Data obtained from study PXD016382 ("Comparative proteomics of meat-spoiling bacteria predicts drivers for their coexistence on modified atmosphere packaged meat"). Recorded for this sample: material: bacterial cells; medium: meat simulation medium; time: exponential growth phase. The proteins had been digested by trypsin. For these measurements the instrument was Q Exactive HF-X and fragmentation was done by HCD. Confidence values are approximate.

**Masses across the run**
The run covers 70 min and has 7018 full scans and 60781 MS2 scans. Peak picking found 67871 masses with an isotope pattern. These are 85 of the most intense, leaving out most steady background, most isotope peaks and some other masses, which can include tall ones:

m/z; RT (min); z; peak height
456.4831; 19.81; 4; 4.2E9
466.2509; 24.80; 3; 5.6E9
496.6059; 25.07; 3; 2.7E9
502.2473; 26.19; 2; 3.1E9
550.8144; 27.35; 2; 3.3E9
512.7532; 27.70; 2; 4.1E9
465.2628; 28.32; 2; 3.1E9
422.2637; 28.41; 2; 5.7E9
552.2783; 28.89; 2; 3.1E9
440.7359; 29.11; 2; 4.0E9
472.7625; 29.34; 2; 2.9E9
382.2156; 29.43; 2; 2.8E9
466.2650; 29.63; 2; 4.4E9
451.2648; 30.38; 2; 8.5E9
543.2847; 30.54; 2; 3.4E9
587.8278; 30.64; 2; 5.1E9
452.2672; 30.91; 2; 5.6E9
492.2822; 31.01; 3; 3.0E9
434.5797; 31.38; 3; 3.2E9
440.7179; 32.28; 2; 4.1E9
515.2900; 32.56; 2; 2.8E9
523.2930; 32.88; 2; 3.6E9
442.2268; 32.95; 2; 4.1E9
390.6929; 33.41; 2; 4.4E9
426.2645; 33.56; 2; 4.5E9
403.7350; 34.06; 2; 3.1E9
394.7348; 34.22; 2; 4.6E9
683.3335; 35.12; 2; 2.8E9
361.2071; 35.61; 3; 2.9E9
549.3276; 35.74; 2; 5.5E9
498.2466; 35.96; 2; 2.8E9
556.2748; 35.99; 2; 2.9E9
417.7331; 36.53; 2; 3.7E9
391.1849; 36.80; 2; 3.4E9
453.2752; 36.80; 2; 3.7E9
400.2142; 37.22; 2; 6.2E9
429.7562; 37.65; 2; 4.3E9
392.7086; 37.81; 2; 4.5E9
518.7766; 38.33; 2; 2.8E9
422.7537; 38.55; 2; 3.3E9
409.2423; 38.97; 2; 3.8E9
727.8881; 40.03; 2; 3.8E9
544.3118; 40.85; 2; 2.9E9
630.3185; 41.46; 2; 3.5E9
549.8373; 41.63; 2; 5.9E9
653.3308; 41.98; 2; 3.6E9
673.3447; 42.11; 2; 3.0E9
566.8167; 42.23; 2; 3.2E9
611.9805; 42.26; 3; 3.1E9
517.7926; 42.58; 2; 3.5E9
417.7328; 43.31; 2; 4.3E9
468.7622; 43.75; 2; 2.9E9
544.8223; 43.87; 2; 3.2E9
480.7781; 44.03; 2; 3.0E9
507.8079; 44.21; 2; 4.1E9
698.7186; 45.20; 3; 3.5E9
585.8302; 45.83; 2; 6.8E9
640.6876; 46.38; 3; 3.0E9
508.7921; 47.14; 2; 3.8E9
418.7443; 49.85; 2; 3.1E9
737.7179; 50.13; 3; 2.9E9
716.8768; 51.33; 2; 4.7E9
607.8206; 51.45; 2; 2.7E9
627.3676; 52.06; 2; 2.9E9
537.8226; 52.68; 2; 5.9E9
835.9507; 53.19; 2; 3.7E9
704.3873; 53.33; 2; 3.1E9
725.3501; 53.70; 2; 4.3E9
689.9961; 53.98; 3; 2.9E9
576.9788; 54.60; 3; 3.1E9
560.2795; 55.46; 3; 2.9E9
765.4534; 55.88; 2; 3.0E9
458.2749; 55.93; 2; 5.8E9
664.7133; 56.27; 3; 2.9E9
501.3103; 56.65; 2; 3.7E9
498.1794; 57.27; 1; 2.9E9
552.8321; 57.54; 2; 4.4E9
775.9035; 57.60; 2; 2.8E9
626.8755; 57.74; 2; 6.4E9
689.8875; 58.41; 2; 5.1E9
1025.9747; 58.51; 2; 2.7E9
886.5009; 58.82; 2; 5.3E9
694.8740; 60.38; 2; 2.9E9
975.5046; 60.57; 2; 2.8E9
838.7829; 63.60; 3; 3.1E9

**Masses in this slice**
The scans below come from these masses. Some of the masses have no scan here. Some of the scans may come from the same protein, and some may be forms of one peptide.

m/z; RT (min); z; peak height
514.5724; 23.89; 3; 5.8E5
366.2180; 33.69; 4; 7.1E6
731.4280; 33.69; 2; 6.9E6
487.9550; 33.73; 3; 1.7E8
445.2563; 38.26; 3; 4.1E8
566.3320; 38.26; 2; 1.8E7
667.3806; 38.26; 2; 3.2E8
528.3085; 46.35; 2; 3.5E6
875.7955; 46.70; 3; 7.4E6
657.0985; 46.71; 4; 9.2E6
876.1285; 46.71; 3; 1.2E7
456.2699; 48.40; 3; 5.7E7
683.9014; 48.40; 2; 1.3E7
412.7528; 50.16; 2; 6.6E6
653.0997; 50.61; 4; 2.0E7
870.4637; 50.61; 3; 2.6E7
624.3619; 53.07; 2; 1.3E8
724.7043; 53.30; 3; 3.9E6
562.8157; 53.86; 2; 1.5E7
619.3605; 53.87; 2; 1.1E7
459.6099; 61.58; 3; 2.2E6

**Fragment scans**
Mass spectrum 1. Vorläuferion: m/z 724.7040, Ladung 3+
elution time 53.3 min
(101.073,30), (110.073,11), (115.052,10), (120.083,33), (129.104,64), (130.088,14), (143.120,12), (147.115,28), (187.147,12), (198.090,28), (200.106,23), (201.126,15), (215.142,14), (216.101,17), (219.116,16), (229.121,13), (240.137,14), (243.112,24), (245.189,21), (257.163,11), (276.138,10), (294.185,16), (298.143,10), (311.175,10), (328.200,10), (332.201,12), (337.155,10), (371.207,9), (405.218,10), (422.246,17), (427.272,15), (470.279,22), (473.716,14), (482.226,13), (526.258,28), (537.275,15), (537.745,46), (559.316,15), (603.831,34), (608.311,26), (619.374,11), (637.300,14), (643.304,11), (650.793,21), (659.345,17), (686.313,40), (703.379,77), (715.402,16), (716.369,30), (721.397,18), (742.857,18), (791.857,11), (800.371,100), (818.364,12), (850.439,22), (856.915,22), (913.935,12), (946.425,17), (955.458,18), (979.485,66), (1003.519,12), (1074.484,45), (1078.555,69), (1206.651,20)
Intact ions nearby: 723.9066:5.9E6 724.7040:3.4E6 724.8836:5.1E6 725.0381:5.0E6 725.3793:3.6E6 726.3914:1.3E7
Rank 1: AGSEHGHAAQQPEALDINTLI - secure, 99%
Peak annotations:
(101.073,30) <a2>, (110.073,11) <H immonium>, (115.052,10) <?>, (120.083,33) <?>, (129.104,64) <?>, (130.088,14) <?>, (143.120,12) <?>, (147.115,28) <?>, (187.147,12) <?>, (198.090,28) <b3-H2O>, (200.106,23) <?>, (201.126,15) <?>, (215.142,14) <?>, (216.101,17) <b3>, (219.116,16) <?>, (229.121,13) <?>, (240.137,14) <?>, (243.112,24) <?>, (245.189,21) <y2>, (257.163,11) <?>, (276.138,10) <?>, (294.185,16) <?>, (298.143,10) <int(PEA)>, (311.175,10) <?>, (328.200,10) <?>, (332.201,12) <?>, (337.155,10) <?>, (371.207,9) <?>, (405.218,10) <?>, (422.246,17) <?>, (427.272,15) <?>, (470.279,22) <?>, (473.716,14) <b10++>, (482.226,13) <?>, (526.258,28) <int(PEALD)>, (537.275,15) <?>, (537.745,46) <b11++>, (559.316,15) <?>, (603.831,34) <?>, (608.311,26) <?>, (619.374,11) <?>, (637.300,14) <?>, (643.304,11) <?>, (650.793,21) <b13++>, (659.345,17) <?>, (686.313,40) <b14++>, (703.379,77) <?>, (715.402,16) <?>, (716.369,30) <?>, (721.397,18) <?>, (742.857,18) <b15++>, (791.857,11) <b16-NH3++>, (800.371,100) <b16++>, (818.364,12) <b9>, (850.439,22) <?>, (856.915,22) <b17++>, (913.935,12) <b18++>, (946.425,17) <b10>, (955.458,18) <b19-H2O++>, (979.485,66) <?>, (1003.519,12) <?>, (1074.484,45) <b11>, (1078.555,69) <?>, (1206.651,20) <?>

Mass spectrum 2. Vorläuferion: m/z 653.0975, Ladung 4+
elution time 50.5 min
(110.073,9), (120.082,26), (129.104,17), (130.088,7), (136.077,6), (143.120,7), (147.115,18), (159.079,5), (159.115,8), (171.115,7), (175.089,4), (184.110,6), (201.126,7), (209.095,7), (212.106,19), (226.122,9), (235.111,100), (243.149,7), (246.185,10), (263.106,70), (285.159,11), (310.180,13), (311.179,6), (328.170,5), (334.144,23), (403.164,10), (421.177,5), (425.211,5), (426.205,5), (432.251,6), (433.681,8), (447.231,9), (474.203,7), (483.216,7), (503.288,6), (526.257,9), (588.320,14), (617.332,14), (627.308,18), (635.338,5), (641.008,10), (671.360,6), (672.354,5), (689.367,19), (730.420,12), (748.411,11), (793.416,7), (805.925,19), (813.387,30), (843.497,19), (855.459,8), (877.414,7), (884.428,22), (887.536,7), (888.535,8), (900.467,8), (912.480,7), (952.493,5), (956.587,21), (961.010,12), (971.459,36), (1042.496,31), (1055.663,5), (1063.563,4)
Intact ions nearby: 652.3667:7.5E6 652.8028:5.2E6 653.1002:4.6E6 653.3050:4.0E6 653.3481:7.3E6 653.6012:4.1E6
Rank 1: NKPTFTPNVDMGDHVIIINAGEVK - secure, 99%
Peak annotations:
(110.073,9) <H immonium>, (120.082,26) <F immonium>, (129.104,17) <y1-H2O>, (130.088,7) <y1-NH3>, (136.077,6) <?>, (143.120,7) <?>, (147.115,18) <y1>, (159.079,5) <?>, (159.115,8) <?>, (171.115,7) <?>, (175.089,4) <?>, (184.110,6) <?>, (201.126,7) <?>, (209.095,7) <?>, (212.106,19) <?>, (226.122,9) <b2-NH3>, (235.111,100) <?>, (243.149,7) <b2>, (246.185,10) <y2>, (263.106,70) <?>, (285.159,11) <?>, (310.180,13) <?>, (311.179,6) <?>, (328.170,5) <?>, (334.144,23) <?>, (403.164,10) <?>, (421.177,5) <?>, (425.211,5) <?>, (426.205,5) <int(PNVD)>, (432.251,6) <y4>, (433.681,8) <?>, (447.231,9) <int(PTFT)>, (474.203,7) <?>, (483.216,7) <?>, (503.288,6) <y5>, (526.257,9) <?>, (588.320,14) <b5>, (617.332,14) <y6>, (627.308,18) <?>, (635.338,5) <?>, (641.008,10) <y18+++>, (671.360,6) <b6-H2O>, (672.354,5) <?>, (689.367,19) <b6>, (730.420,12) <y7>, (748.411,11) <y14++>, (793.416,7) <?>, (805.925,19) <y15++>, (813.387,30) <?>, (843.497,19) <y8>, (855.459,8) <y16++>, (877.414,7) <?>, (884.428,22) <?>, (887.536,7) <?>, (888.535,8) <?>, (900.467,8) <b8>, (912.480,7) <y17++>, (952.493,5) <y18-NH3++>, (956.587,21) <y9>, (961.010,12) <y18++>, (971.459,36) <?>, (1042.496,31) <?>, (1055.663,5) <y10>, (1063.563,4) <?>
Likely also present: DFASAWTTDYK (2+), giving 263.11 -> b2, 310.18 -> y2, 334.14 -> b3, 421.18 -> b4, 425.21 -> y3, 526.26 -> y4, 627.31 -> y5, 813.39 -> y6, 884.43 -> y7, 971.46 -> y8, 1042.50 -> y9

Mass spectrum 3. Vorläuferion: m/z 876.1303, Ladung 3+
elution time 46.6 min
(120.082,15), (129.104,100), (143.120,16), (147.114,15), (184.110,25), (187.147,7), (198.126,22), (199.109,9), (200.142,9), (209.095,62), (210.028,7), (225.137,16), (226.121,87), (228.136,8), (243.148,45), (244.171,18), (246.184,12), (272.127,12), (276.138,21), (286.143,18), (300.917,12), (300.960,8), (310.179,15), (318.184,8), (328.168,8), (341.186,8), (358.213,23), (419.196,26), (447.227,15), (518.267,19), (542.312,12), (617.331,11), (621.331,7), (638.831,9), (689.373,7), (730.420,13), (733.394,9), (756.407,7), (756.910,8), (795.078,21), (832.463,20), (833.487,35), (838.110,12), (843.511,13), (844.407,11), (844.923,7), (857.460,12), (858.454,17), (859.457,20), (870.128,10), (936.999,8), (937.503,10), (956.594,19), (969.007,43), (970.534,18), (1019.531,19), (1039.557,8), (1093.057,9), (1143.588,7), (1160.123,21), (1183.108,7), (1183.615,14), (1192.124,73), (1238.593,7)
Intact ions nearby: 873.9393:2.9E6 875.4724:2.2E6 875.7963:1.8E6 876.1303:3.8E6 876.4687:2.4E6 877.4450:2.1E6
Rank 1: NKPTFTPNVDM[Oxidation]GDHVIIINAGEVK isolated at M+1 - probable, 90%
Peak annotations:
(120.082,15) <F immonium>, (129.104,100) <y1-H2O>, (143.120,16) <?>, (147.114,15) <y1>, (184.110,25) <?>, (187.147,7) <?>, (198.126,22) <?>, (199.109,9) <?>, (200.142,9) <?>, (209.095,62) <?>, (210.028,7) <?>, (225.137,16) <b2-H2O>, (226.121,87) <b2-NH3>, (228.136,8) <?>, (243.148,45) <b2>, (244.171,18) <?>, (246.184,12) <y2>, (272.127,12) <?>, (276.138,21) <?>, (286.143,18) <int(GEV)>, (300.917,12) <?>, (300.960,8) <?>, (310.179,15) <?>, (318.184,8) <?>, (328.168,8) <?>, (341.186,8) <?>, (358.213,23) <?>, (419.196,26) <?>, (447.227,15) <int(PTFT)>, (518.267,19) <?>, (542.312,12) <?>, (617.331,11) <y6>, (621.331,7) <?>, (638.831,9) <?>, (689.373,7) <b6>, (730.420,13) <y7>, (733.394,9) <?>, (756.407,7) <y14++>, (756.910,8) <y14++ M+1>, (795.078,21) <y22+++>, (832.463,20) <?>, (833.487,35) <?>, (838.110,12) <?>, (843.511,13) <y8>, (844.407,11) <?>, (844.923,7) <?>, (857.460,12) <?>, (858.454,17) <?>, (859.457,20) <?>, (870.128,10) <p-NH3+++>, (936.999,8) <?>, (937.503,10) <?>, (956.594,19) <y9>, (969.007,43) <y18++>, (970.534,18) <?>, (1019.531,19) <y19++>, (1039.557,8) <?>, (1093.057,9) <y20++>, (1143.588,7) <y21++>, (1160.123,21) <y22-CH4SO++>, (1183.108,7) <y22-H2O++>, (1183.615,14) <y22-NH3++>, (1192.124,73) <y22++>, (1238.593,7) <?>

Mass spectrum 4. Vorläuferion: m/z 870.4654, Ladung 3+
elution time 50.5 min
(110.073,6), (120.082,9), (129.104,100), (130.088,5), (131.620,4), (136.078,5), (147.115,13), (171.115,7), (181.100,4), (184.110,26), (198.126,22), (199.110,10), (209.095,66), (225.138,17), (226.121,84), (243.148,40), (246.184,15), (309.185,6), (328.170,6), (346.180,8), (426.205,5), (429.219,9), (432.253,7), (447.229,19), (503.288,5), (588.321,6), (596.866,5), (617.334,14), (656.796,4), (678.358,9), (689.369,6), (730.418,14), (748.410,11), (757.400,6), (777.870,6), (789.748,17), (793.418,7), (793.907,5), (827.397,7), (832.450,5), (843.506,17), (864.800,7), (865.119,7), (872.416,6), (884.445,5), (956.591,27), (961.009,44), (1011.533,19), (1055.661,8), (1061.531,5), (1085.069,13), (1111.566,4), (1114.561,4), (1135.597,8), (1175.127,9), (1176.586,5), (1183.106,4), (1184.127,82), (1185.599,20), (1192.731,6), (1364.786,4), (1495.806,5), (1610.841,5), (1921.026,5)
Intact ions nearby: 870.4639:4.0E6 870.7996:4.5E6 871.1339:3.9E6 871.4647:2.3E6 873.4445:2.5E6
The same neutral mass as scan 2, at another charge and at about the same time. The peaks in common include that scan's y5, y6, y7, y8, y9, y10, y14++ and y18++.
Rank 1: NKPTFTPNVDMGDHVIIINAGEVK - secure, 99%
Peak annotations:
(110.073,6) <H immonium>, (120.082,9) <F immonium>, (129.104,100) <y1-H2O>, (130.088,5) <y1-NH3>, (131.620,4) <?>, (136.078,5) <?>, (147.115,13) <y1>, (171.115,7) <int(PT-CO)>, (181.100,4) <int(PT-H2O)>, (184.110,26) <?>, (198.126,22) <?>, (199.110,10) <int(PT)>, (209.095,66) <?>, (225.138,17) <b2-H2O>, (226.121,84) <b2-NH3>, (243.148,40) <b2>, (246.184,15) <y2>, (309.185,6) <?>, (328.170,6) <int(PTF-H2O)>, (346.180,8) <int(PTF)>, (426.205,5) <int(PNVD)>, (429.219,9) <?>, (432.253,7) <y4>, (447.229,19) <int(PTFT)>, (503.288,5) <y5>, (588.321,6) <b5>, (596.866,5) <y11++>, (617.334,14) <y6>, (656.796,4) <?>, (678.358,9) <?>, (689.369,6) <b6>, (730.418,14) <y7>, (748.410,11) <y14++>, (757.400,6) <y21+++>, (777.870,6) <b14++>, (789.748,17) <y22+++>, (793.418,7) <?>, (793.907,5) <?>, (827.397,7) <b15++>, (832.450,5) <y23+++>, (843.506,17) <y8>, (864.800,7) <?>, (865.119,7) <?>, (872.416,6) <?>, (884.445,5) <?>, (956.591,27) <y9>, (961.009,44) <y18++>, (1011.533,19) <y19++>, (1055.661,8) <y10>, (1061.531,5) <?>, (1085.069,13) <y20++>, (1111.566,4) <?>, (1114.561,4) <b10>, (1135.597,8) <y21++>, (1175.127,9) <?>, (1176.586,5) <?>, (1183.106,4) <?>, (1184.127,82) <y22++>, (1185.599,20) <?>, (1192.731,6) <y11>, (1364.786,4) <?>, (1495.806,5) <y14>, (1610.841,5) <y15>, (1921.026,5) <y18>

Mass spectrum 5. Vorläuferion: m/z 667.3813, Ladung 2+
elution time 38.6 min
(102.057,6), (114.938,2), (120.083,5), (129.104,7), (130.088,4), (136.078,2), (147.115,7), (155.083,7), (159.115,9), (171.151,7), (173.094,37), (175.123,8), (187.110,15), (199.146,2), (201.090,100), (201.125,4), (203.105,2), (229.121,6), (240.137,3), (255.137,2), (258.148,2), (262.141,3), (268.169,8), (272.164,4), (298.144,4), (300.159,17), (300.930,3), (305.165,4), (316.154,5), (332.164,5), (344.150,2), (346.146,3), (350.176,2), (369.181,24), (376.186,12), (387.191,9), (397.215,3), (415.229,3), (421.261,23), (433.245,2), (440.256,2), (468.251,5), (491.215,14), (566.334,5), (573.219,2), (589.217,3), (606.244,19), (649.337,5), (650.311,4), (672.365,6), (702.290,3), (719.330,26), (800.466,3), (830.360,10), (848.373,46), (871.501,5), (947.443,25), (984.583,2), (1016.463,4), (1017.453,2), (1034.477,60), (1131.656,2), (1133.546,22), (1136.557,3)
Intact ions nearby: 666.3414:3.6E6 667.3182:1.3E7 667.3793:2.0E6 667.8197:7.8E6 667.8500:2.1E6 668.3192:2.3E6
Rank 1: TTFLAKPGEIEK - probable, 90%
Peak annotations:
(102.057,6) <E immonium>, (114.938,2) <?>, (120.083,5) <F immonium>, (129.104,7) <y1-H2O>, (130.088,4) <y1-NH3>, (136.078,2) <?>, (147.115,7) <y1>, (155.083,7) <?>, (159.115,9) <?>, (171.151,7) <?>, (173.094,37) <?>, (175.123,8) <?>, (187.110,15) <?>, (199.146,2) <?>, (201.090,100) <?>, (201.125,4) <?>, (203.105,2) <b2>, (229.121,6) <?>, (240.137,3) <?>, (255.137,2) <?>, (258.148,2) <y2-H2O>, (262.141,3) <?>, (268.169,8) <?>, (272.164,4) <?>, (298.144,4) <?>, (300.159,17) <?>, (300.930,3) <?>, (305.165,4) <?>, (316.154,5) <?>, (332.164,5) <b3-H2O>, (344.150,2) <?>, (346.146,3) <?>, (350.176,2) <b3>, (369.181,24) <?>, (376.186,12) <?>, (387.191,9) <?>, (397.215,3) <?>, (415.229,3) <?>, (421.261,23) <?>, (433.245,2) <?>, (440.256,2) <?>, (468.251,5) <?>, (491.215,14) <?>, (566.334,5) <y10++>, (573.219,2) <?>, (589.217,3) <?>, (606.244,19) <?>, (649.337,5) <?>, (650.311,4) <?>, (672.365,6) <y6>, (702.290,3) <?>, (719.330,26) <?>, (800.466,3) <y7>, (830.360,10) <?>, (848.373,46) <?>, (871.501,5) <y8>, (947.443,25) <?>, (984.583,2) <y9>, (1016.463,4) <?>, (1017.453,2) <?>, (1034.477,60) <?>, (1131.656,2) <y10>, (1133.546,22) <?>, (1136.557,3) <?>
Likely also present: AEVSVELDDNDK (2+), giving 201.09 -> b2, 262.14 -> y2, 300.16 -> b3, 376.19 -> y3, 387.19 -> b4, 491.22 -> y4, 606.24 -> y5, 719.33 -> y6, 848.37 -> y7, 947.44 -> y8, 1034.48 -> y9, 1133.55 -> y10

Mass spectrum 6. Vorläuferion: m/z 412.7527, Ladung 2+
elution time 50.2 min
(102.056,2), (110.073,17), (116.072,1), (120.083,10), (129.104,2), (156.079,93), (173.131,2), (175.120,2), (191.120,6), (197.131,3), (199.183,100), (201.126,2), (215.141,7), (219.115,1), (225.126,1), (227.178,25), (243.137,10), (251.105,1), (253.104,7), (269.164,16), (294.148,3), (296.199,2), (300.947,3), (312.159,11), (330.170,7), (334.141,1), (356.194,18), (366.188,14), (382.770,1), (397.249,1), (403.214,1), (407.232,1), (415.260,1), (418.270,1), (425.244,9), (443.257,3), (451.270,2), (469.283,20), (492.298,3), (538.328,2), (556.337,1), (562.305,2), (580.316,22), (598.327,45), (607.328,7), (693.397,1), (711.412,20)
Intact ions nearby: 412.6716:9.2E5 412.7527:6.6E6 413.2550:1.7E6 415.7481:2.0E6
Rank 1: LLELSIH - secure, 99%
Peak annotations:
(102.056,2) <E immonium>, (110.073,17) <H immonium>, (116.072,1) <?>, (120.083,10) <?>, (129.104,2) <?>, (156.079,93) <y1>, (173.131,2) <int(LS-CO)>, (175.120,2) <?>, (191.120,6) <?>, (197.131,3) <?>, (199.183,100) <a2>, (201.126,2) <int(LS)>, (215.141,7) <int(LE-CO)>, (219.115,1) <?>, (225.126,1) <int(LE-H2O)>, (227.178,25) <b2>, (243.137,10) <int(LE)>, (251.105,1) <?>, (253.104,7) <?>, (269.164,16) <y2>, (294.148,3) <?>, (296.199,2) <?>, (300.947,3) <?>, (312.159,11) <int(ELS-H2O)>, (330.170,7) <int(ELS)>, (334.141,1) <?>, (356.194,18) <y3>, (366.188,14) <?>, (382.770,1) <?>, (397.249,1) <?>, (403.214,1) <?>, (407.232,1) <?>, (415.260,1) <?>, (418.270,1) <?>, (425.244,9) <?>, (443.257,3) <int(LELS)>, (451.270,2) <y4-H2O>, (469.283,20) <y4>, (492.298,3) <?>, (538.328,2) <b5-H2O>, (556.337,1) <b5>, (562.305,2) <?>, (580.316,22) <y5-H2O>, (598.327,45) <y5>, (607.328,7) <?>, (693.397,1) <y6-H2O>, (711.412,20) <y6>

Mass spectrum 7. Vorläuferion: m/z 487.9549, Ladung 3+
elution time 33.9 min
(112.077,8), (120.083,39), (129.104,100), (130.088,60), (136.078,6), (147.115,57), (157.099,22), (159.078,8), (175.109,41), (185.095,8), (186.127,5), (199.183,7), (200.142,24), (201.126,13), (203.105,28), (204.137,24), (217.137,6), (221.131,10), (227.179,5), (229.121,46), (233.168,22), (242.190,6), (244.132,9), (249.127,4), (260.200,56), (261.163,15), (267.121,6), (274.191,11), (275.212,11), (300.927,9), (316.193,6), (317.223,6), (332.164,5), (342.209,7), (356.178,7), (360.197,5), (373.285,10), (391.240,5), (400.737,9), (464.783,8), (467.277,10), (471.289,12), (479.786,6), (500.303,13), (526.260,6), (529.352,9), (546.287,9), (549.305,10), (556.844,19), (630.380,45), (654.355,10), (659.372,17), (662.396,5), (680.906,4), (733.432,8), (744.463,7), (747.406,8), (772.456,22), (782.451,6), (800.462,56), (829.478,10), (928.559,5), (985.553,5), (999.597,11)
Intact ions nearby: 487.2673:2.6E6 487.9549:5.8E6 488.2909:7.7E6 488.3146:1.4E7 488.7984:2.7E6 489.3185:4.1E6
Against scan 5, this peptide measures about 128.09 Da heavier. Recurring here: that scan's b2 and y1. Shifted by that mass, divided by the ion's charge: that scan's y6 to 800.46 (y7 here), y7 to 928.56 (y8 here), y8 to 999.60 (y9 here), y10++ to 630.38 (y11++ here).
Rank 1: TTFLAKPGEIEKK - secure, 99%
Peak annotations:
(112.077,8) <?>, (120.083,39) <F immonium>, (129.104,100) <y1-H2O>, (130.088,60) <y1-NH3>, (136.078,6) <?>, (147.115,57) <y1>, (157.099,22) <?>, (159.078,8) <?>, (175.109,41) <a2>, (185.095,8) <b2-H2O>, (186.127,5) <?>, (199.183,7) <?>, (200.142,24) <int(AK)>, (201.126,13) <?>, (203.105,28) <b2>, (204.137,24) <?>, (217.137,6) <?>, (221.131,10) <int(TF-CO)>, (227.179,5) <?>, (229.121,46) <?>, (233.168,22) <int(FL-CO)>, (242.190,6) <?>, (244.132,9) <?>, (249.127,4) <int(TF)>, (260.200,56) <?>, (261.163,15) <int(FL)>, (267.121,6) <?>, (274.191,11) <?>, (275.212,11) <y2>, (300.927,9) <?>, (316.193,6) <?>, (317.223,6) <?>, (332.164,5) <b3-H2O>, (342.209,7) <?>, (356.178,7) <?>, (360.197,5) <?>, (373.285,10) <?>, (391.240,5) <?>, (400.737,9) <y7++>, (464.783,8) <y8++>, (467.277,10) <?>, (471.289,12) <?>, (479.786,6) <?>, (500.303,13) <y9++>, (526.260,6) <int(PGEIE)>, (529.352,9) <?>, (546.287,9) <?>, (549.305,10) <?>, (556.844,19) <y10++>, (630.380,45) <y11++>, (654.355,10) <int(PGEIEK)>, (659.372,17) <?>, (662.396,5) <b6>, (680.906,4) <y12++>, (733.432,8) <?>, (744.463,7) <?>, (747.406,8) <?>, (772.456,22) <?>, (782.451,6) <y7-H2O>, (800.462,56) <y7>, (829.478,10) <?>, (928.559,5) <y8>, (985.553,5) <?>, (999.597,11) <y9>
Likely also present: FRQNLLGK (2+), giving 204.14 -> y2, 317.22 -> y3, 546.29 -> b4, 659.37 -> b5, 772.46 -> b6, 829.48 -> b7

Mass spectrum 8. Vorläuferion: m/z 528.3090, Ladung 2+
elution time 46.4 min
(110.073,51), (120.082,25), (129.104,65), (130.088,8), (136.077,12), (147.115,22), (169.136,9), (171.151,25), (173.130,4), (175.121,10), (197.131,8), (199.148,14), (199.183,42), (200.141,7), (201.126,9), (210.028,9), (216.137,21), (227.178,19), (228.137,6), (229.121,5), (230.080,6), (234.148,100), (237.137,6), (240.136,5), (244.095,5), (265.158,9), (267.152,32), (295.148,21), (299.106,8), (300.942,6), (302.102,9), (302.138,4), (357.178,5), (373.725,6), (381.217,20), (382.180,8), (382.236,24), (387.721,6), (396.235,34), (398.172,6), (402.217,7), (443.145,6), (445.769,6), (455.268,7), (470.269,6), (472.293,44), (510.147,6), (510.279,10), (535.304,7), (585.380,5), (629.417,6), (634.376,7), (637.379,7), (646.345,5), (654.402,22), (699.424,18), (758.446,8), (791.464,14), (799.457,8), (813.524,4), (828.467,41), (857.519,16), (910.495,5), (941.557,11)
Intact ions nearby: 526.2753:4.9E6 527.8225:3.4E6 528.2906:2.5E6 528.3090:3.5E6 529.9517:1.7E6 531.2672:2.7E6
Rank 1: KQGLNLHVF - secure, 98%
Peak annotations:
(110.073,51) <H immonium>, (120.082,25) <F immonium>, (129.104,65) <?>, (130.088,8) <?>, (136.077,12) <?>, (147.115,22) <?>, (169.136,9) <?>, (171.151,25) <?>, (173.130,4) <?>, (175.121,10) <?>, (197.131,8) <?>, (199.148,14) <?>, (199.183,42) <?>, (200.141,7) <?>, (201.126,9) <?>, (210.028,9) <?>, (216.137,21) <?>, (227.178,19) <?>, (228.137,6) <?>, (229.121,5) <?>, (230.080,6) <?>, (234.148,100) <?>, (237.137,6) <?>, (240.136,5) <b2-NH3>, (244.095,5) <?>, (265.158,9) <y2>, (267.152,32) <?>, (295.148,21) <?>, (299.106,8) <?>, (300.942,6) <?>, (302.102,9) <?>, (302.138,4) <?>, (357.178,5) <?>, (373.725,6) <?>, (381.217,20) <?>, (382.180,8) <?>, (382.236,24) <?>, (387.721,6) <b7-NH3++>, (396.235,34) <b7++>, (398.172,6) <?>, (402.217,7) <y3>, (443.145,6) <?>, (445.769,6) <b8++>, (455.268,7) <?>, (470.269,6) <?>, (472.293,44) <?>, (510.147,6) <?>, (510.279,10) <?>, (535.304,7) <?>, (585.380,5) <?>, (629.417,6) <?>, (634.376,7) <?>, (637.379,7) <b6-NH3>, (646.345,5) <?>, (654.402,22) <b6>, (699.424,18) <?>, (758.446,8) <?>, (791.464,14) <b7>, (799.457,8) <y7>, (813.524,4) <?>, (828.467,41) <?>, (857.519,16) <?>, (910.495,5) <y8-NH3>, (941.557,11) <?>

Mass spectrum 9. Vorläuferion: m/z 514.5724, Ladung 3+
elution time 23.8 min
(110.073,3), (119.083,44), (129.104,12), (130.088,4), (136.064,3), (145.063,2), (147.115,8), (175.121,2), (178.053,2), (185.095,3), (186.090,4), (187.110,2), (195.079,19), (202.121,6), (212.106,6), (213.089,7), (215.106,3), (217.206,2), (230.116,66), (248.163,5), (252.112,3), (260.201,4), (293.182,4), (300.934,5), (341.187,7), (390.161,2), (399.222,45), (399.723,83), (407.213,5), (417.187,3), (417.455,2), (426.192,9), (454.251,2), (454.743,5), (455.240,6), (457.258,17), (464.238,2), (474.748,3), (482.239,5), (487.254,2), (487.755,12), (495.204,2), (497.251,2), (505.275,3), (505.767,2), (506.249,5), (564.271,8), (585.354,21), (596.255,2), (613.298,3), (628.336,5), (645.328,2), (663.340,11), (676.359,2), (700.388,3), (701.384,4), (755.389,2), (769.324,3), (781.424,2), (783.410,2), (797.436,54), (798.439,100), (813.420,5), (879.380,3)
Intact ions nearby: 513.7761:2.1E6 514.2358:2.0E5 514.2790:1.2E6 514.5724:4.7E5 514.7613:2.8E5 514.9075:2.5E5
Rank 1: unidentified

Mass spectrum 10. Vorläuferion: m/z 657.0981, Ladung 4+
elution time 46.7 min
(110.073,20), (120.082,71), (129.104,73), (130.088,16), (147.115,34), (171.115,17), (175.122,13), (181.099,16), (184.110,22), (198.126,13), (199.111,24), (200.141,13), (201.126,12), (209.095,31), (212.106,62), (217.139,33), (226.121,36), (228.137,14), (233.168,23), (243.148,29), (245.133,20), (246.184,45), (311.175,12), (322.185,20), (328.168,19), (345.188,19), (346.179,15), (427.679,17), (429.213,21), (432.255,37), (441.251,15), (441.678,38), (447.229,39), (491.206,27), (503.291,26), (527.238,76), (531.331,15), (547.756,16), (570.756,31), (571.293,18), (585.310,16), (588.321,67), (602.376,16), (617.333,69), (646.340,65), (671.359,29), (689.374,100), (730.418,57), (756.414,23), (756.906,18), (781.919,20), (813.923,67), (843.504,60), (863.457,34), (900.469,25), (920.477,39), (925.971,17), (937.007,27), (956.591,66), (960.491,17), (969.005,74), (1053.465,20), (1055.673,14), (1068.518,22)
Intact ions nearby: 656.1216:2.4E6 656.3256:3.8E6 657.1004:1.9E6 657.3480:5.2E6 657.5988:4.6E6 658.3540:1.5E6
Compared with scan 4, the neutral mass is about 15.99 Da heavier. Recurring here: that scan's y1, y2, y4, y5, y6, y7, y8 and y9. Shifted by that mass, divided by the ion's charge: that scan's y14++ to 756.41, y18++ to 969.01.
Rank 1: NKPTFTPNVDM[Oxidation]GDHVIIINAGEVK - secure, 99%
Peak annotations:
(110.073,20) <H immonium>, (120.082,71) <F immonium>, (129.104,73) <y1-H2O>, (130.088,16) <y1-NH3>, (147.115,34) <y1>, (171.115,17) <int(PT-CO)>, (175.122,13) <?>, (181.099,16) <int(PT-H2O)>, (184.110,22) <int(PN-CO)>, (198.126,13) <?>, (199.111,24) <int(PT)>, (200.141,13) <int(IN-CO)>, (201.126,12) <?>, (209.095,31) <?>, (212.106,62) <int(PN)>, (217.139,33) <?>, (226.121,36) <b2-NH3>, (228.137,14) <int(IN)>, (233.168,23) <?>, (243.148,29) <b2>, (245.133,20) <?>, (246.184,45) <y2>, (311.175,12) <int(PNV)>, (322.185,20) <?>, (328.168,19) <int(PTF-H2O)>, (345.188,19) <b6++>, (346.179,15) <int(PTF)>, (427.679,17) <?>, (429.213,21) <?>, (432.255,37) <y4>, (441.251,15) <b4>, (441.678,38) <?>, (447.229,39) <int(PTFT)>, (491.206,27) <?>, (503.291,26) <y5>, (527.238,76) <?>, (531.331,15) <?>, (547.756,16) <?>, (570.756,31) <?>, (571.293,18) <b5-NH3>, (585.310,16) <?>, (588.321,67) <b5>, (602.376,16) <?>, (617.333,69) <y6>, (646.340,65) <y18+++>, (671.359,29) <b6-H2O>, (689.374,100) <b6>, (730.418,57) <y7>, (756.414,23) <y14++>, (756.906,18) <?>, (781.919,20) <y15-CH4SO++>, (813.923,67) <y15++>, (843.504,60) <y8>, (863.457,34) <y16++>, (900.469,25) <b8>, (920.477,39) <y17++>, (925.971,17) <?>, (937.007,27) <y18-CH4SO++>, (956.591,66) <y9>, (960.491,17) <y18-NH3++>, (969.005,74) <y18++>, (1053.465,20) <?>, (1055.673,14) <?>, (1068.518,22) <?>

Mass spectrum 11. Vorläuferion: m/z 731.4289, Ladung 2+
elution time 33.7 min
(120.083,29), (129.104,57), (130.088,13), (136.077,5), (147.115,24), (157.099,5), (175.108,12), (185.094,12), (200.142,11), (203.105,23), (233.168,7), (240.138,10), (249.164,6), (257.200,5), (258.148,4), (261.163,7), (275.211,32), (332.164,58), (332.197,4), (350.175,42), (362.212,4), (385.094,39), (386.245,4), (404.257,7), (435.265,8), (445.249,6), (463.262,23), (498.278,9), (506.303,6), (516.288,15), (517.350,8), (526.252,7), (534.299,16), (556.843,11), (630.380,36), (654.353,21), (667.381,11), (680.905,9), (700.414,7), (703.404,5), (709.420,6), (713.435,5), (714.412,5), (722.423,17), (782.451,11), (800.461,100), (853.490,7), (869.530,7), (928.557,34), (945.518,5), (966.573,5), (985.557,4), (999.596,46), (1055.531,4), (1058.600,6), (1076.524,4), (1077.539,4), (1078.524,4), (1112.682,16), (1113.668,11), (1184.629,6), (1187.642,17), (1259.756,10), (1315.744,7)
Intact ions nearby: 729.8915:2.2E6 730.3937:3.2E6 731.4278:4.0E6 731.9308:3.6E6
Same neutral mass as scan 7, in a different charge state and at about the same time. The peaks in common include scan 7's y1, y2, y7, y8, y9, y10++, y11++ and y12++.
Rank 1: TTFLAKPGEIEKK - secure, 99%
Peak annotations:
(120.083,29) <F immonium>, (129.104,57) <y1-H2O>, (130.088,13) <y1-NH3>, (136.077,5) <?>, (147.115,24) <y1>, (157.099,5) <?>, (175.108,12) <a2>, (185.094,12) <b2-H2O>, (200.142,11) <int(AK)>, (203.105,23) <b2>, (233.168,7) <int(FL-CO)>, (240.138,10) <int(EK-H2O)>, (249.164,6) <?>, (257.200,5) <y2-H2O>, (258.148,4) <int(EK)>, (261.163,7) <int(FL)>, (275.211,32) <y2>, (332.164,58) <b3-H2O>, (332.197,4) <?>, (350.175,42) <b3>, (362.212,4) <int(TFL)>, (385.094,39) <?>, (386.245,4) <y3-H2O>, (404.257,7) <y3>, (435.265,8) <a4>, (445.249,6) <b4-H2O>, (463.262,23) <b4>, (498.278,9) <?>, (506.303,6) <a5>, (516.288,15) <b5-H2O>, (517.350,8) <?>, (526.252,7) <?>, (534.299,16) <b5>, (556.843,11) <y10++>, (630.380,36) <y11++>, (654.353,21) <int(PGEIEK)>, (667.381,11) <?>, (680.905,9) <y12++>, (700.414,7) <?>, (703.404,5) <y6>, (709.420,6) <?>, (713.435,5) <?>, (714.412,5) <?>, (722.423,17) <p-H2O++>, (782.451,11) <y7-H2O>, (800.461,100) <y7>, (853.490,7) <?>, (869.530,7) <?>, (928.557,34) <y8>, (945.518,5) <b9>, (966.573,5) <?>, (985.557,4) <?>, (999.596,46) <y9>, (1055.531,4) <?>, (1058.600,6) <b10>, (1076.524,4) <?>, (1077.539,4) <?>, (1078.524,4) <?>, (1112.682,16) <y10>, (1113.668,11) <?>, (1184.629,6) <?>, (1187.642,17) <b11>, (1259.756,10) <y11>, (1315.744,7) <b12>

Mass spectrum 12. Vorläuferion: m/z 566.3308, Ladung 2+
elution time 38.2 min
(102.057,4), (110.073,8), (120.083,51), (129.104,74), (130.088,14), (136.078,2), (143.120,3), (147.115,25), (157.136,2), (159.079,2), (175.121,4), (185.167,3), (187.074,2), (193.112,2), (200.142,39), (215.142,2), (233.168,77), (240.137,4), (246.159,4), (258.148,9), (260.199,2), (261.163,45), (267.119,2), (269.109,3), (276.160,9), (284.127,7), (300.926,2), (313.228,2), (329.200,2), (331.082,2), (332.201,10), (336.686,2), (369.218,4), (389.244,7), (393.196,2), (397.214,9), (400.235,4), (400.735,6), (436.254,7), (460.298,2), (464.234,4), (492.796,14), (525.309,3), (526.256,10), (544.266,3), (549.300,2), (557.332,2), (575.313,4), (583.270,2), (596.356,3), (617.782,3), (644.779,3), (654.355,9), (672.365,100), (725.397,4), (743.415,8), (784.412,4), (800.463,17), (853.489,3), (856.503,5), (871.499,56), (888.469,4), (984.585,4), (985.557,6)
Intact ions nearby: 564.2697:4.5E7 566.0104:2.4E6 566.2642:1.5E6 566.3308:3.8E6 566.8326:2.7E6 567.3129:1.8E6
Relative to scan 5, this peptide measures about 202.10 Da lighter. The two peak together, so the shorter may have broken off the longer in the ion source. Recurring here: that scan's y1, y6, y7, y8 and y9.
Rank 1: FLAKPGEIEK - secure, 99%
Peak annotations:
(102.057,4) <E immonium>, (110.073,8) <?>, (120.083,51) <F immonium>, (129.104,74) <y1-H2O>, (130.088,14) <y1-NH3>, (136.078,2) <?>, (143.120,3) <?>, (147.115,25) <y1>, (157.136,2) <?>, (159.079,2) <int(GE-CO)>, (175.121,4) <?>, (185.167,3) <?>, (187.074,2) <int(GE)>, (193.112,2) <?>, (200.142,39) <int(AK)>, (215.142,2) <?>, (233.168,77) <a2>, (240.137,4) <?>, (246.159,4) <?>, (258.148,9) <y2-H2O>, (260.199,2) <?>, (261.163,45) <b2>, (267.119,2) <?>, (269.109,3) <?>, (276.160,9) <y2>, (284.127,7) <int(PGE)>, (300.926,2) <?>, (313.228,2) <int(LAK)>, (329.200,2) <?>, (331.082,2) <?>, (332.201,10) <b3>, (336.686,2) <y6++>, (369.218,4) <?>, (389.244,7) <y3>, (393.196,2) <?>, (397.214,9) <int(PGEI)>, (400.235,4) <?>, (400.735,6) <y7++>, (436.254,7) <y8++>, (460.298,2) <b4>, (464.234,4) <?>, (492.796,14) <y9++>, (525.309,3) <?>, (526.256,10) <int(PGEIE)>, (544.266,3) <?>, (549.300,2) <?>, (557.332,2) <?>, (575.313,4) <y5>, (583.270,2) <?>, (596.356,3) <?>, (617.782,3) <?>, (644.779,3) <?>, (654.355,9) <y6-H2O>, (672.365,100) <y6>, (725.397,4) <?>, (743.415,8) <b7>, (784.412,4) <?>, (800.463,17) <y7>, (853.489,3) <y8-H2O>, (856.503,5) <b8>, (871.499,56) <y8>, (888.469,4) <?>, (984.585,4) <y9>, (985.557,6) <?>

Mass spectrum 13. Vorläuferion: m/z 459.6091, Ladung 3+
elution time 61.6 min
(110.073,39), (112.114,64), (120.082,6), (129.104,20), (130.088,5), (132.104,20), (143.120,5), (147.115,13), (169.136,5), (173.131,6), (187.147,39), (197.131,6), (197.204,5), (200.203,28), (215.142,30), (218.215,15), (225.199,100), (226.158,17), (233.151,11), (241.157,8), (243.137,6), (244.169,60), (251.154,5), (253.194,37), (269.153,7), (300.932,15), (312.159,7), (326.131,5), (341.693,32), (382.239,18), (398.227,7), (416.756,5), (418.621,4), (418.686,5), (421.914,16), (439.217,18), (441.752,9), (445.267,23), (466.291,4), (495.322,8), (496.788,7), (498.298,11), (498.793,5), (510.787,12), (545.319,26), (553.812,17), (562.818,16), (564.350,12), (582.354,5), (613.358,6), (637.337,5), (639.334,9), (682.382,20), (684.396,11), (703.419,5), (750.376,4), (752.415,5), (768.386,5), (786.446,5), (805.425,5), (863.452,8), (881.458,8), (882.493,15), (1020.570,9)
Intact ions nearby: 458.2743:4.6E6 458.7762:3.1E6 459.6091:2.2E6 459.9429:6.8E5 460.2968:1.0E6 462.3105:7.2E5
Rank 1: [Delta:H(2)C(2)]-LLELSIHGMLPK - favoured, 75%
Peak annotations:
(110.073,39) <H immonium>, (112.114,64) <a1>, (120.082,6) <?>, (129.104,20) <y1-H2O>, (130.088,5) <y1-NH3>, (132.104,20) <?>, (143.120,5) <?>, (147.115,13) <y1>, (169.136,5) <?>, (173.131,6) <?>, (187.147,39) <?>, (197.131,6) <?>, (197.204,5) <?>, (200.203,28) <?>, (215.142,30) <int(LE-CO)>, (218.215,15) <?>, (225.199,100) <a2>, (226.158,17) <y2-H2O>, (233.151,11) <?>, (241.157,8) <?>, (243.137,6) <int(LE)>, (244.169,60) <y2>, (251.154,5) <int(IH)>, (253.194,37) <b2>, (269.153,7) <?>, (300.932,15) <?>, (312.159,7) <?>, (326.131,5) <int(HGM)>, (341.693,32) <y6++>, (382.239,18) <b3>, (398.227,7) <?>, (416.756,5) <b7++>, (418.621,4) <?>, (418.686,5) <?>, (421.914,16) <?>, (439.217,18) <int(IHGM)>, (441.752,9) <y8++>, (445.267,23) <b8++>, (466.291,4) <?>, (495.322,8) <b4>, (496.788,7) <?>, (498.298,11) <y9++>, (498.793,5) <?>, (510.787,12) <b9++>, (545.319,26) <y5>, (553.812,17) <y10-H2O++>, (562.818,16) <y10++>, (564.350,12) <b5-H2O>, (582.354,5) <b5>, (613.358,6) <?>, (637.337,5) <?>, (639.334,9) <?>, (682.382,20) <y6>, (684.396,11) <?>, (703.419,5) <?>, (750.376,4) <?>, (752.415,5) <?>, (768.386,5) <?>, (786.446,5) <?>, (805.425,5) <?>, (863.452,8) <?>, (881.458,8) <?>, (882.493,15) <y8>, (1020.570,9) <b9>

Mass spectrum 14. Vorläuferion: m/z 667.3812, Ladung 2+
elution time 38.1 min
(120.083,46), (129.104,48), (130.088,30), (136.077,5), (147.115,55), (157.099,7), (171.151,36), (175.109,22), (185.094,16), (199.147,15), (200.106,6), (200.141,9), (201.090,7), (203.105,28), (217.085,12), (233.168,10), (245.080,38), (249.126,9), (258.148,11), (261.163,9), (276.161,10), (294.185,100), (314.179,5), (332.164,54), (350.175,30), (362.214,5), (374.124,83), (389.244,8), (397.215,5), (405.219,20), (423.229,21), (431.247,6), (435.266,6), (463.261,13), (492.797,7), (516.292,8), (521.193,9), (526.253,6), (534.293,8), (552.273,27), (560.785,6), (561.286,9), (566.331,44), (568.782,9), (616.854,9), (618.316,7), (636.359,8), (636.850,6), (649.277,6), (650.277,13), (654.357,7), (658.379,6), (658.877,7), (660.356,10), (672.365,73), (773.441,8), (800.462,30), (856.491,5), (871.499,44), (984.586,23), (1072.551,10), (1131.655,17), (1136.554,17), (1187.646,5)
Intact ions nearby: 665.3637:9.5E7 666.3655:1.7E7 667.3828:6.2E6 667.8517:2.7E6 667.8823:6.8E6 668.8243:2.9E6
The same precursor as scan 5 and at about the same time. Recurring here: that scan's b3, y1, y6, y7, y8, y9, y10 and y10++.
Rank 1: TTFLAKPGEIEK - secure, 99%
Peak annotations:
(120.083,46) <F immonium>, (129.104,48) <y1-H2O>, (130.088,30) <y1-NH3>, (136.077,5) <?>, (147.115,55) <y1>, (157.099,7) <?>, (171.151,36) <?>, (175.109,22) <a2>, (185.094,16) <b2-H2O>, (199.147,15) <?>, (200.106,6) <?>, (200.141,9) <int(AK)>, (201.090,7) <?>, (203.105,28) <b2>, (217.085,12) <?>, (233.168,10) <int(FL-CO)>, (245.080,38) <?>, (249.126,9) <int(TF)>, (258.148,11) <y2-H2O>, (261.163,9) <int(FL)>, (276.161,10) <y2>, (294.185,100) <?>, (314.179,5) <?>, (332.164,54) <b3-H2O>, (350.175,30) <b3>, (362.214,5) <int(TFL)>, (374.124,83) <?>, (389.244,8) <y3>, (397.215,5) <int(PGEI)>, (405.219,20) <?>, (423.229,21) <?>, (431.247,6) <?>, (435.266,6) <a4>, (463.261,13) <b4>, (492.797,7) <y9++>, (516.292,8) <b5-H2O>, (521.193,9) <?>, (526.253,6) <int(PGEIE)>, (534.293,8) <b5>, (552.273,27) <?>, (560.785,6) <?>, (561.286,9) <?>, (566.331,44) <y10++>, (568.782,9) <?>, (616.854,9) <y11++>, (618.316,7) <?>, (636.359,8) <?>, (636.850,6) <?>, (649.277,6) <?>, (650.277,13) <?>, (654.357,7) <y6-H2O>, (658.379,6) <p-H2O++>, (658.877,7) <p-H2O++ M+1>, (660.356,10) <?>, (672.365,73) <y6>, (773.441,8) <?>, (800.462,30) <y7>, (856.491,5) <?>, (871.499,44) <y8>, (984.586,23) <y9>, (1072.551,10) <?>, (1131.655,17) <y10>, (1136.554,17) <?>, (1187.646,5) <b11>
Likely also present: VVDTM[Oxidation]ITQHFK (2+), giving 199.15 -> b2, 294.19 -> y2, 431.25 -> y3, 660.36 -> y5, 773.44 -> y6, 1136.55 -> y9

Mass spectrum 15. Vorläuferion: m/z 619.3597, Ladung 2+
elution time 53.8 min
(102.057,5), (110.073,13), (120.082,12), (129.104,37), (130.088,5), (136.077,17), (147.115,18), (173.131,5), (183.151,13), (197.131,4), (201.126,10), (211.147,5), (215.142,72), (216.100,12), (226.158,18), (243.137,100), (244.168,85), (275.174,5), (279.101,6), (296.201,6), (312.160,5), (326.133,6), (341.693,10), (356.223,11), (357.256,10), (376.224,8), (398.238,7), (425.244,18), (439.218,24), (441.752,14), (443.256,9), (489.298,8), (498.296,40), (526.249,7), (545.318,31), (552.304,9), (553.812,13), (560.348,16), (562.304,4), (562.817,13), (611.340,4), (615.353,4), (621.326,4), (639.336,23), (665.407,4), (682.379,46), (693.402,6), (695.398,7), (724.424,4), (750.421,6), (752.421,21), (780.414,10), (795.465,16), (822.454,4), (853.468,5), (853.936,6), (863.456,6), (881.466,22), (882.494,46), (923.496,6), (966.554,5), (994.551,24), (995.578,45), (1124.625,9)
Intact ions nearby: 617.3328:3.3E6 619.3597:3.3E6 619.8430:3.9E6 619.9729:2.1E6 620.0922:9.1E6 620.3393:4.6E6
Rank 1: LELSIHGMLPK - secure, 99%
Peak annotations:
(102.057,5) <E immonium>, (110.073,13) <H immonium>, (120.082,12) <?>, (129.104,37) <y1-H2O>, (130.088,5) <y1-NH3>, (136.077,17) <?>, (147.115,18) <y1>, (173.131,5) <int(LS-CO)>, (183.151,13) <int(LP-CO)>, (197.131,4) <?>, (201.126,10) <int(LS)>, (211.147,5) <int(LP)>, (215.142,72) <a2>, (216.100,12) <?>, (226.158,18) <y2-H2O>, (243.137,100) <b2>, (244.168,85) <y2>, (275.174,5) <?>, (279.101,6) <?>, (296.201,6) <?>, (312.160,5) <?>, (326.133,6) <int(HGM)>, (341.693,10) <y6++>, (356.223,11) <b3>, (357.256,10) <y3>, (376.224,8) <?>, (398.238,7) <y7++>, (425.244,18) <b4-H2O>, (439.218,24) <int(IHGM)>, (441.752,14) <y8++>, (443.256,9) <b4>, (489.298,8) <?>, (498.296,40) <y9++>, (526.249,7) <?>, (545.318,31) <y5>, (552.304,9) <?>, (553.812,13) <y10-H2O++>, (560.348,16) <?>, (562.304,4) <?>, (562.817,13) <y10++>, (611.340,4) <?>, (615.353,4) <?>, (621.326,4) <?>, (639.336,23) <?>, (665.407,4) <a6>, (682.379,46) <y6>, (693.402,6) <b6>, (695.398,7) <?>, (724.424,4) <?>, (750.421,6) <b7>, (752.421,21) <?>, (780.414,10) <?>, (795.465,16) <y7>, (822.454,4) <?>, (853.468,5) <a8>, (853.936,6) <?>, (863.456,6) <b8-H2O>, (881.466,22) <b8>, (882.494,46) <y8>, (923.496,6) <?>, (966.554,5) <a9>, (994.551,24) <b9>, (995.578,45) <y9>, (1124.625,9) <y10>

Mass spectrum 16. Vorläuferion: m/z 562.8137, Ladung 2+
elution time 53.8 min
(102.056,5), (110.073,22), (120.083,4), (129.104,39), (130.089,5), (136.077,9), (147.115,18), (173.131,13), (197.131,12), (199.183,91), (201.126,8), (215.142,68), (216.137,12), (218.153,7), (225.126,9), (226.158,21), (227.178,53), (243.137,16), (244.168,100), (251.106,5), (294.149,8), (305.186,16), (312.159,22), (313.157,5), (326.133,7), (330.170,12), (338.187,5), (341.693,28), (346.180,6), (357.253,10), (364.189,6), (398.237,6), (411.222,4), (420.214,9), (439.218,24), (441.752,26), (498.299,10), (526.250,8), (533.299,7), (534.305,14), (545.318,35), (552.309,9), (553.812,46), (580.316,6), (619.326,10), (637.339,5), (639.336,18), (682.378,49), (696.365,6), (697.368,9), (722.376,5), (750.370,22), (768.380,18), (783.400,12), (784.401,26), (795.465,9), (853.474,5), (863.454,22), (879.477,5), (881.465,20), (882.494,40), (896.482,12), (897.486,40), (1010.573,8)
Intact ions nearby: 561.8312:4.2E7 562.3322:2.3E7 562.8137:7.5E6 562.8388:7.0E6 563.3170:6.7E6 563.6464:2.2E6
Relative to scan 15, this peptide measures about 113.09 Da lighter. The two peak together, so the shorter may have broken off the longer in the ion source. Recurring here: that scan's y5, y6, y6++, y7, y7++, y8, y8++ and y9++. Moved by the same mass: scan 15's b3 to 243.14 (b2 here), b4 to 330.17 (b3 here), b6 to 580.32 (b5 here), b7 to 637.34 (b6 here), b8 to 768.38 (b7 here).
Rank 1: ELSIHGMLPK - secure, 99%
Peak annotations:
(102.056,5) <a1>, (110.073,22) <H immonium>, (120.083,4) <?>, (129.104,39) <y1-H2O>, (130.089,5) <y1-NH3>, (136.077,9) <?>, (147.115,18) <y1>, (173.131,13) <int(LS-CO)>, (197.131,12) <?>, (199.183,91) <?>, (201.126,8) <int(LS)>, (215.142,68) <a2>, (216.137,12) <?>, (218.153,7) <?>, (225.126,9) <b2-H2O>, (226.158,21) <y2-H2O>, (227.178,53) <?>, (243.137,16) <b2>, (244.168,100) <y2>, (251.106,5) <?>, (294.149,8) <?>, (305.186,16) <?>, (312.159,22) <b3-H2O>, (313.157,5) <?>, (326.133,7) <int(HGM)>, (330.170,12) <b3>, (338.187,5) <int(SIH)>, (341.693,28) <y6++>, (346.180,6) <?>, (357.253,10) <y3>, (364.189,6) <?>, (398.237,6) <y7++>, (411.222,4) <?>, (420.214,9) <?>, (439.218,24) <int(IHGM)>, (441.752,26) <y8++>, (498.299,10) <y9++>, (526.250,8) <?>, (533.299,7) <?>, (534.305,14) <?>, (545.318,35) <y5>, (552.309,9) <?>, (553.812,46) <p-H2O++>, (580.316,6) <b5>, (619.326,10) <b6-H2O>, (637.339,5) <b6>, (639.336,18) <?>, (682.378,49) <y6>, (696.365,6) <?>, (697.368,9) <?>, (722.376,5) <?>, (750.370,22) <b7-H2O>, (768.380,18) <b7>, (783.400,12) <?>, (784.401,26) <?>, (795.465,9) <y7>, (853.474,5) <a8>, (863.454,22) <b8-H2O>, (879.477,5) <?>, (881.465,20) <b8>, (882.494,40) <y8>, (896.482,12) <?>, (897.486,40) <?>, (1010.573,8) <?>

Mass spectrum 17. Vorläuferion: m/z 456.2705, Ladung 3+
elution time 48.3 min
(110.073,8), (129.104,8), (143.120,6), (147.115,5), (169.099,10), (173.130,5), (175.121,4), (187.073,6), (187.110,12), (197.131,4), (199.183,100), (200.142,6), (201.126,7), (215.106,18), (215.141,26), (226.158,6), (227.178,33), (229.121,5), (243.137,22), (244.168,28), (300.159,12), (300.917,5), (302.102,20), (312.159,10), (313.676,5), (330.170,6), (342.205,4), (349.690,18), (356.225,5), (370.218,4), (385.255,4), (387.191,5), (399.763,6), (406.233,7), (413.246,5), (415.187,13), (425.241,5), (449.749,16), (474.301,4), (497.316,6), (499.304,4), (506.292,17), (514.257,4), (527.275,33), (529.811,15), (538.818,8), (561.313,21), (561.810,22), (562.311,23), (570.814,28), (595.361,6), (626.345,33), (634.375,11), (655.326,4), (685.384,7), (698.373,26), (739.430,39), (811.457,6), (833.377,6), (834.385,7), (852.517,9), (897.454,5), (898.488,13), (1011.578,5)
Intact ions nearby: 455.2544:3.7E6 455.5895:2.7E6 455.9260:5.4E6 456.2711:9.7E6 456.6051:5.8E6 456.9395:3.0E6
Relative to scan 15, the neutral mass is about 129.08 Da heavier. The peaks in common include that scan's y1 and y2. Moved by the same mass, divided by the ion's charge: scan 15's y6 to 811.46 (y7 here), y6++ to 406.23 (y7++ here), y8 to 1011.58 (y9 here), y8++ to 506.29 (y9++ here).
Rank 1: LLELSIHGM[Oxidation]LPK - secure, 99%
Peak annotations:
(110.073,8) <H immonium>, (129.104,8) <y1-H2O>, (143.120,6) <?>, (147.115,5) <y1>, (169.099,10) <?>, (173.130,5) <int(LS-CO)>, (175.121,4) <?>, (187.073,6) <?>, (187.110,12) <?>, (197.131,4) <?>, (199.183,100) <a2>, (200.142,6) <?>, (201.126,7) <int(LS)>, (215.106,18) <?>, (215.141,26) <int(LE-CO)>, (226.158,6) <y2-H2O>, (227.178,33) <b2>, (229.121,5) <?>, (243.137,22) <int(LE)>, (244.168,28) <y2>, (300.159,12) <?>, (300.917,5) <?>, (302.102,20) <?>, (312.159,10) <int(ELS-H2O)>, (313.676,5) <?>, (330.170,6) <int(ELS)>, (342.205,4) <?>, (349.690,18) <y6++>, (356.225,5) <b3>, (370.218,4) <?>, (385.255,4) <?>, (387.191,5) <?>, (399.763,6) <?>, (406.233,7) <y7++>, (413.246,5) <?>, (415.187,13) <?>, (425.241,5) <?>, (449.749,16) <y8++>, (474.301,4) <?>, (497.316,6) <y5-CH4SO>, (499.304,4) <?>, (506.292,17) <y9++>, (514.257,4) <?>, (527.275,33) <?>, (529.811,15) <?>, (538.818,8) <y10-CH4SO++>, (561.313,21) <y5>, (561.810,22) <y10-H2O++>, (562.311,23) <y10-H2O++ M+1>, (570.814,28) <y10++>, (595.361,6) <?>, (626.345,33) <?>, (634.375,11) <y6-CH4SO>, (655.326,4) <?>, (685.384,7) <?>, (698.373,26) <y6>, (739.430,39) <?>, (811.457,6) <y7>, (833.377,6) <?>, (834.385,7) <?>, (852.517,9) <?>, (897.454,5) <?>, (898.488,13) <y8>, (1011.578,5) <y9>
Likely also present: VDADLIIVGAHSR (3+), giving 175.12 -> y1, 215.11 -> b2, 514.26 -> b5, 527.28 -> y5, 626.35 -> y6, 739.43 -> y7, 852.52 -> y8

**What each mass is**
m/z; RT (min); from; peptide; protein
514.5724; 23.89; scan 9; no label; -
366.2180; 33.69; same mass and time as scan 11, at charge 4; TTFLAKPGEIEKK; rplM
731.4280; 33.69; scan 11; TTFLAKPGEIEKK; rplM
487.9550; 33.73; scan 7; TTFLAKPGEIEKK; rplM
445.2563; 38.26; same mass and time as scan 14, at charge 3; TTFLAKPGEIEK; rplM
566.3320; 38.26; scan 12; FLAKPGEIEK; rplM
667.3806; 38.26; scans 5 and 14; TTFLAKPGEIEK; rplM
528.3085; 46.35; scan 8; KQGLNLHVF; rplM
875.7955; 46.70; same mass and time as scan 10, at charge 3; NKPTFTPNVDM[Oxidation]GDHVIIINAGEVK; rplM
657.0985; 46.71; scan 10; NKPTFTPNVDM[Oxidation]GDHVIIINAGEVK; rplM
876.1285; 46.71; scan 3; NKPTFTPNVDM[Oxidation]GDHVIIINAGEVK isolated at M+1; rplM
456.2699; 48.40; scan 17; LLELSIHGM[Oxidation]LPK; rplM
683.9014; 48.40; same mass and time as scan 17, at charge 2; LLELSIHGM[Oxidation]LPK; rplM
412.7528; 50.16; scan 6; LLELSIH; rplM
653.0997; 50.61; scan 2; NKPTFTPNVDMGDHVIIINAGEVK; rplM
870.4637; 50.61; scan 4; NKPTFTPNVDMGDHVIIINAGEVK; rplM
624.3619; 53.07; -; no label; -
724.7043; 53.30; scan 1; AGSEHGHAAQQPEALDINTLI; rplM
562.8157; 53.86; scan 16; ELSIHGMLPK; rplM
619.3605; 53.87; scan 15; LELSIHGMLPK; rplM
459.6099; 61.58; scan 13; [Delta:H(2)C(2)]-LLELSIHGMLPK (uncertain); rplM, if the peptide is right

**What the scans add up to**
- Scans 1, 2, 3, 4, 5, 6, 7, 8, 10, 11, 12, 14, 15, 16 and 17: 10 peptides of Large ribosomal subunit protein uL13 (rplM, A0A9Q3SY02). These scans cover residues 3-15, 41-64, 101-112 and 118-147 of its 147 residues. Scan 13 may belong here too.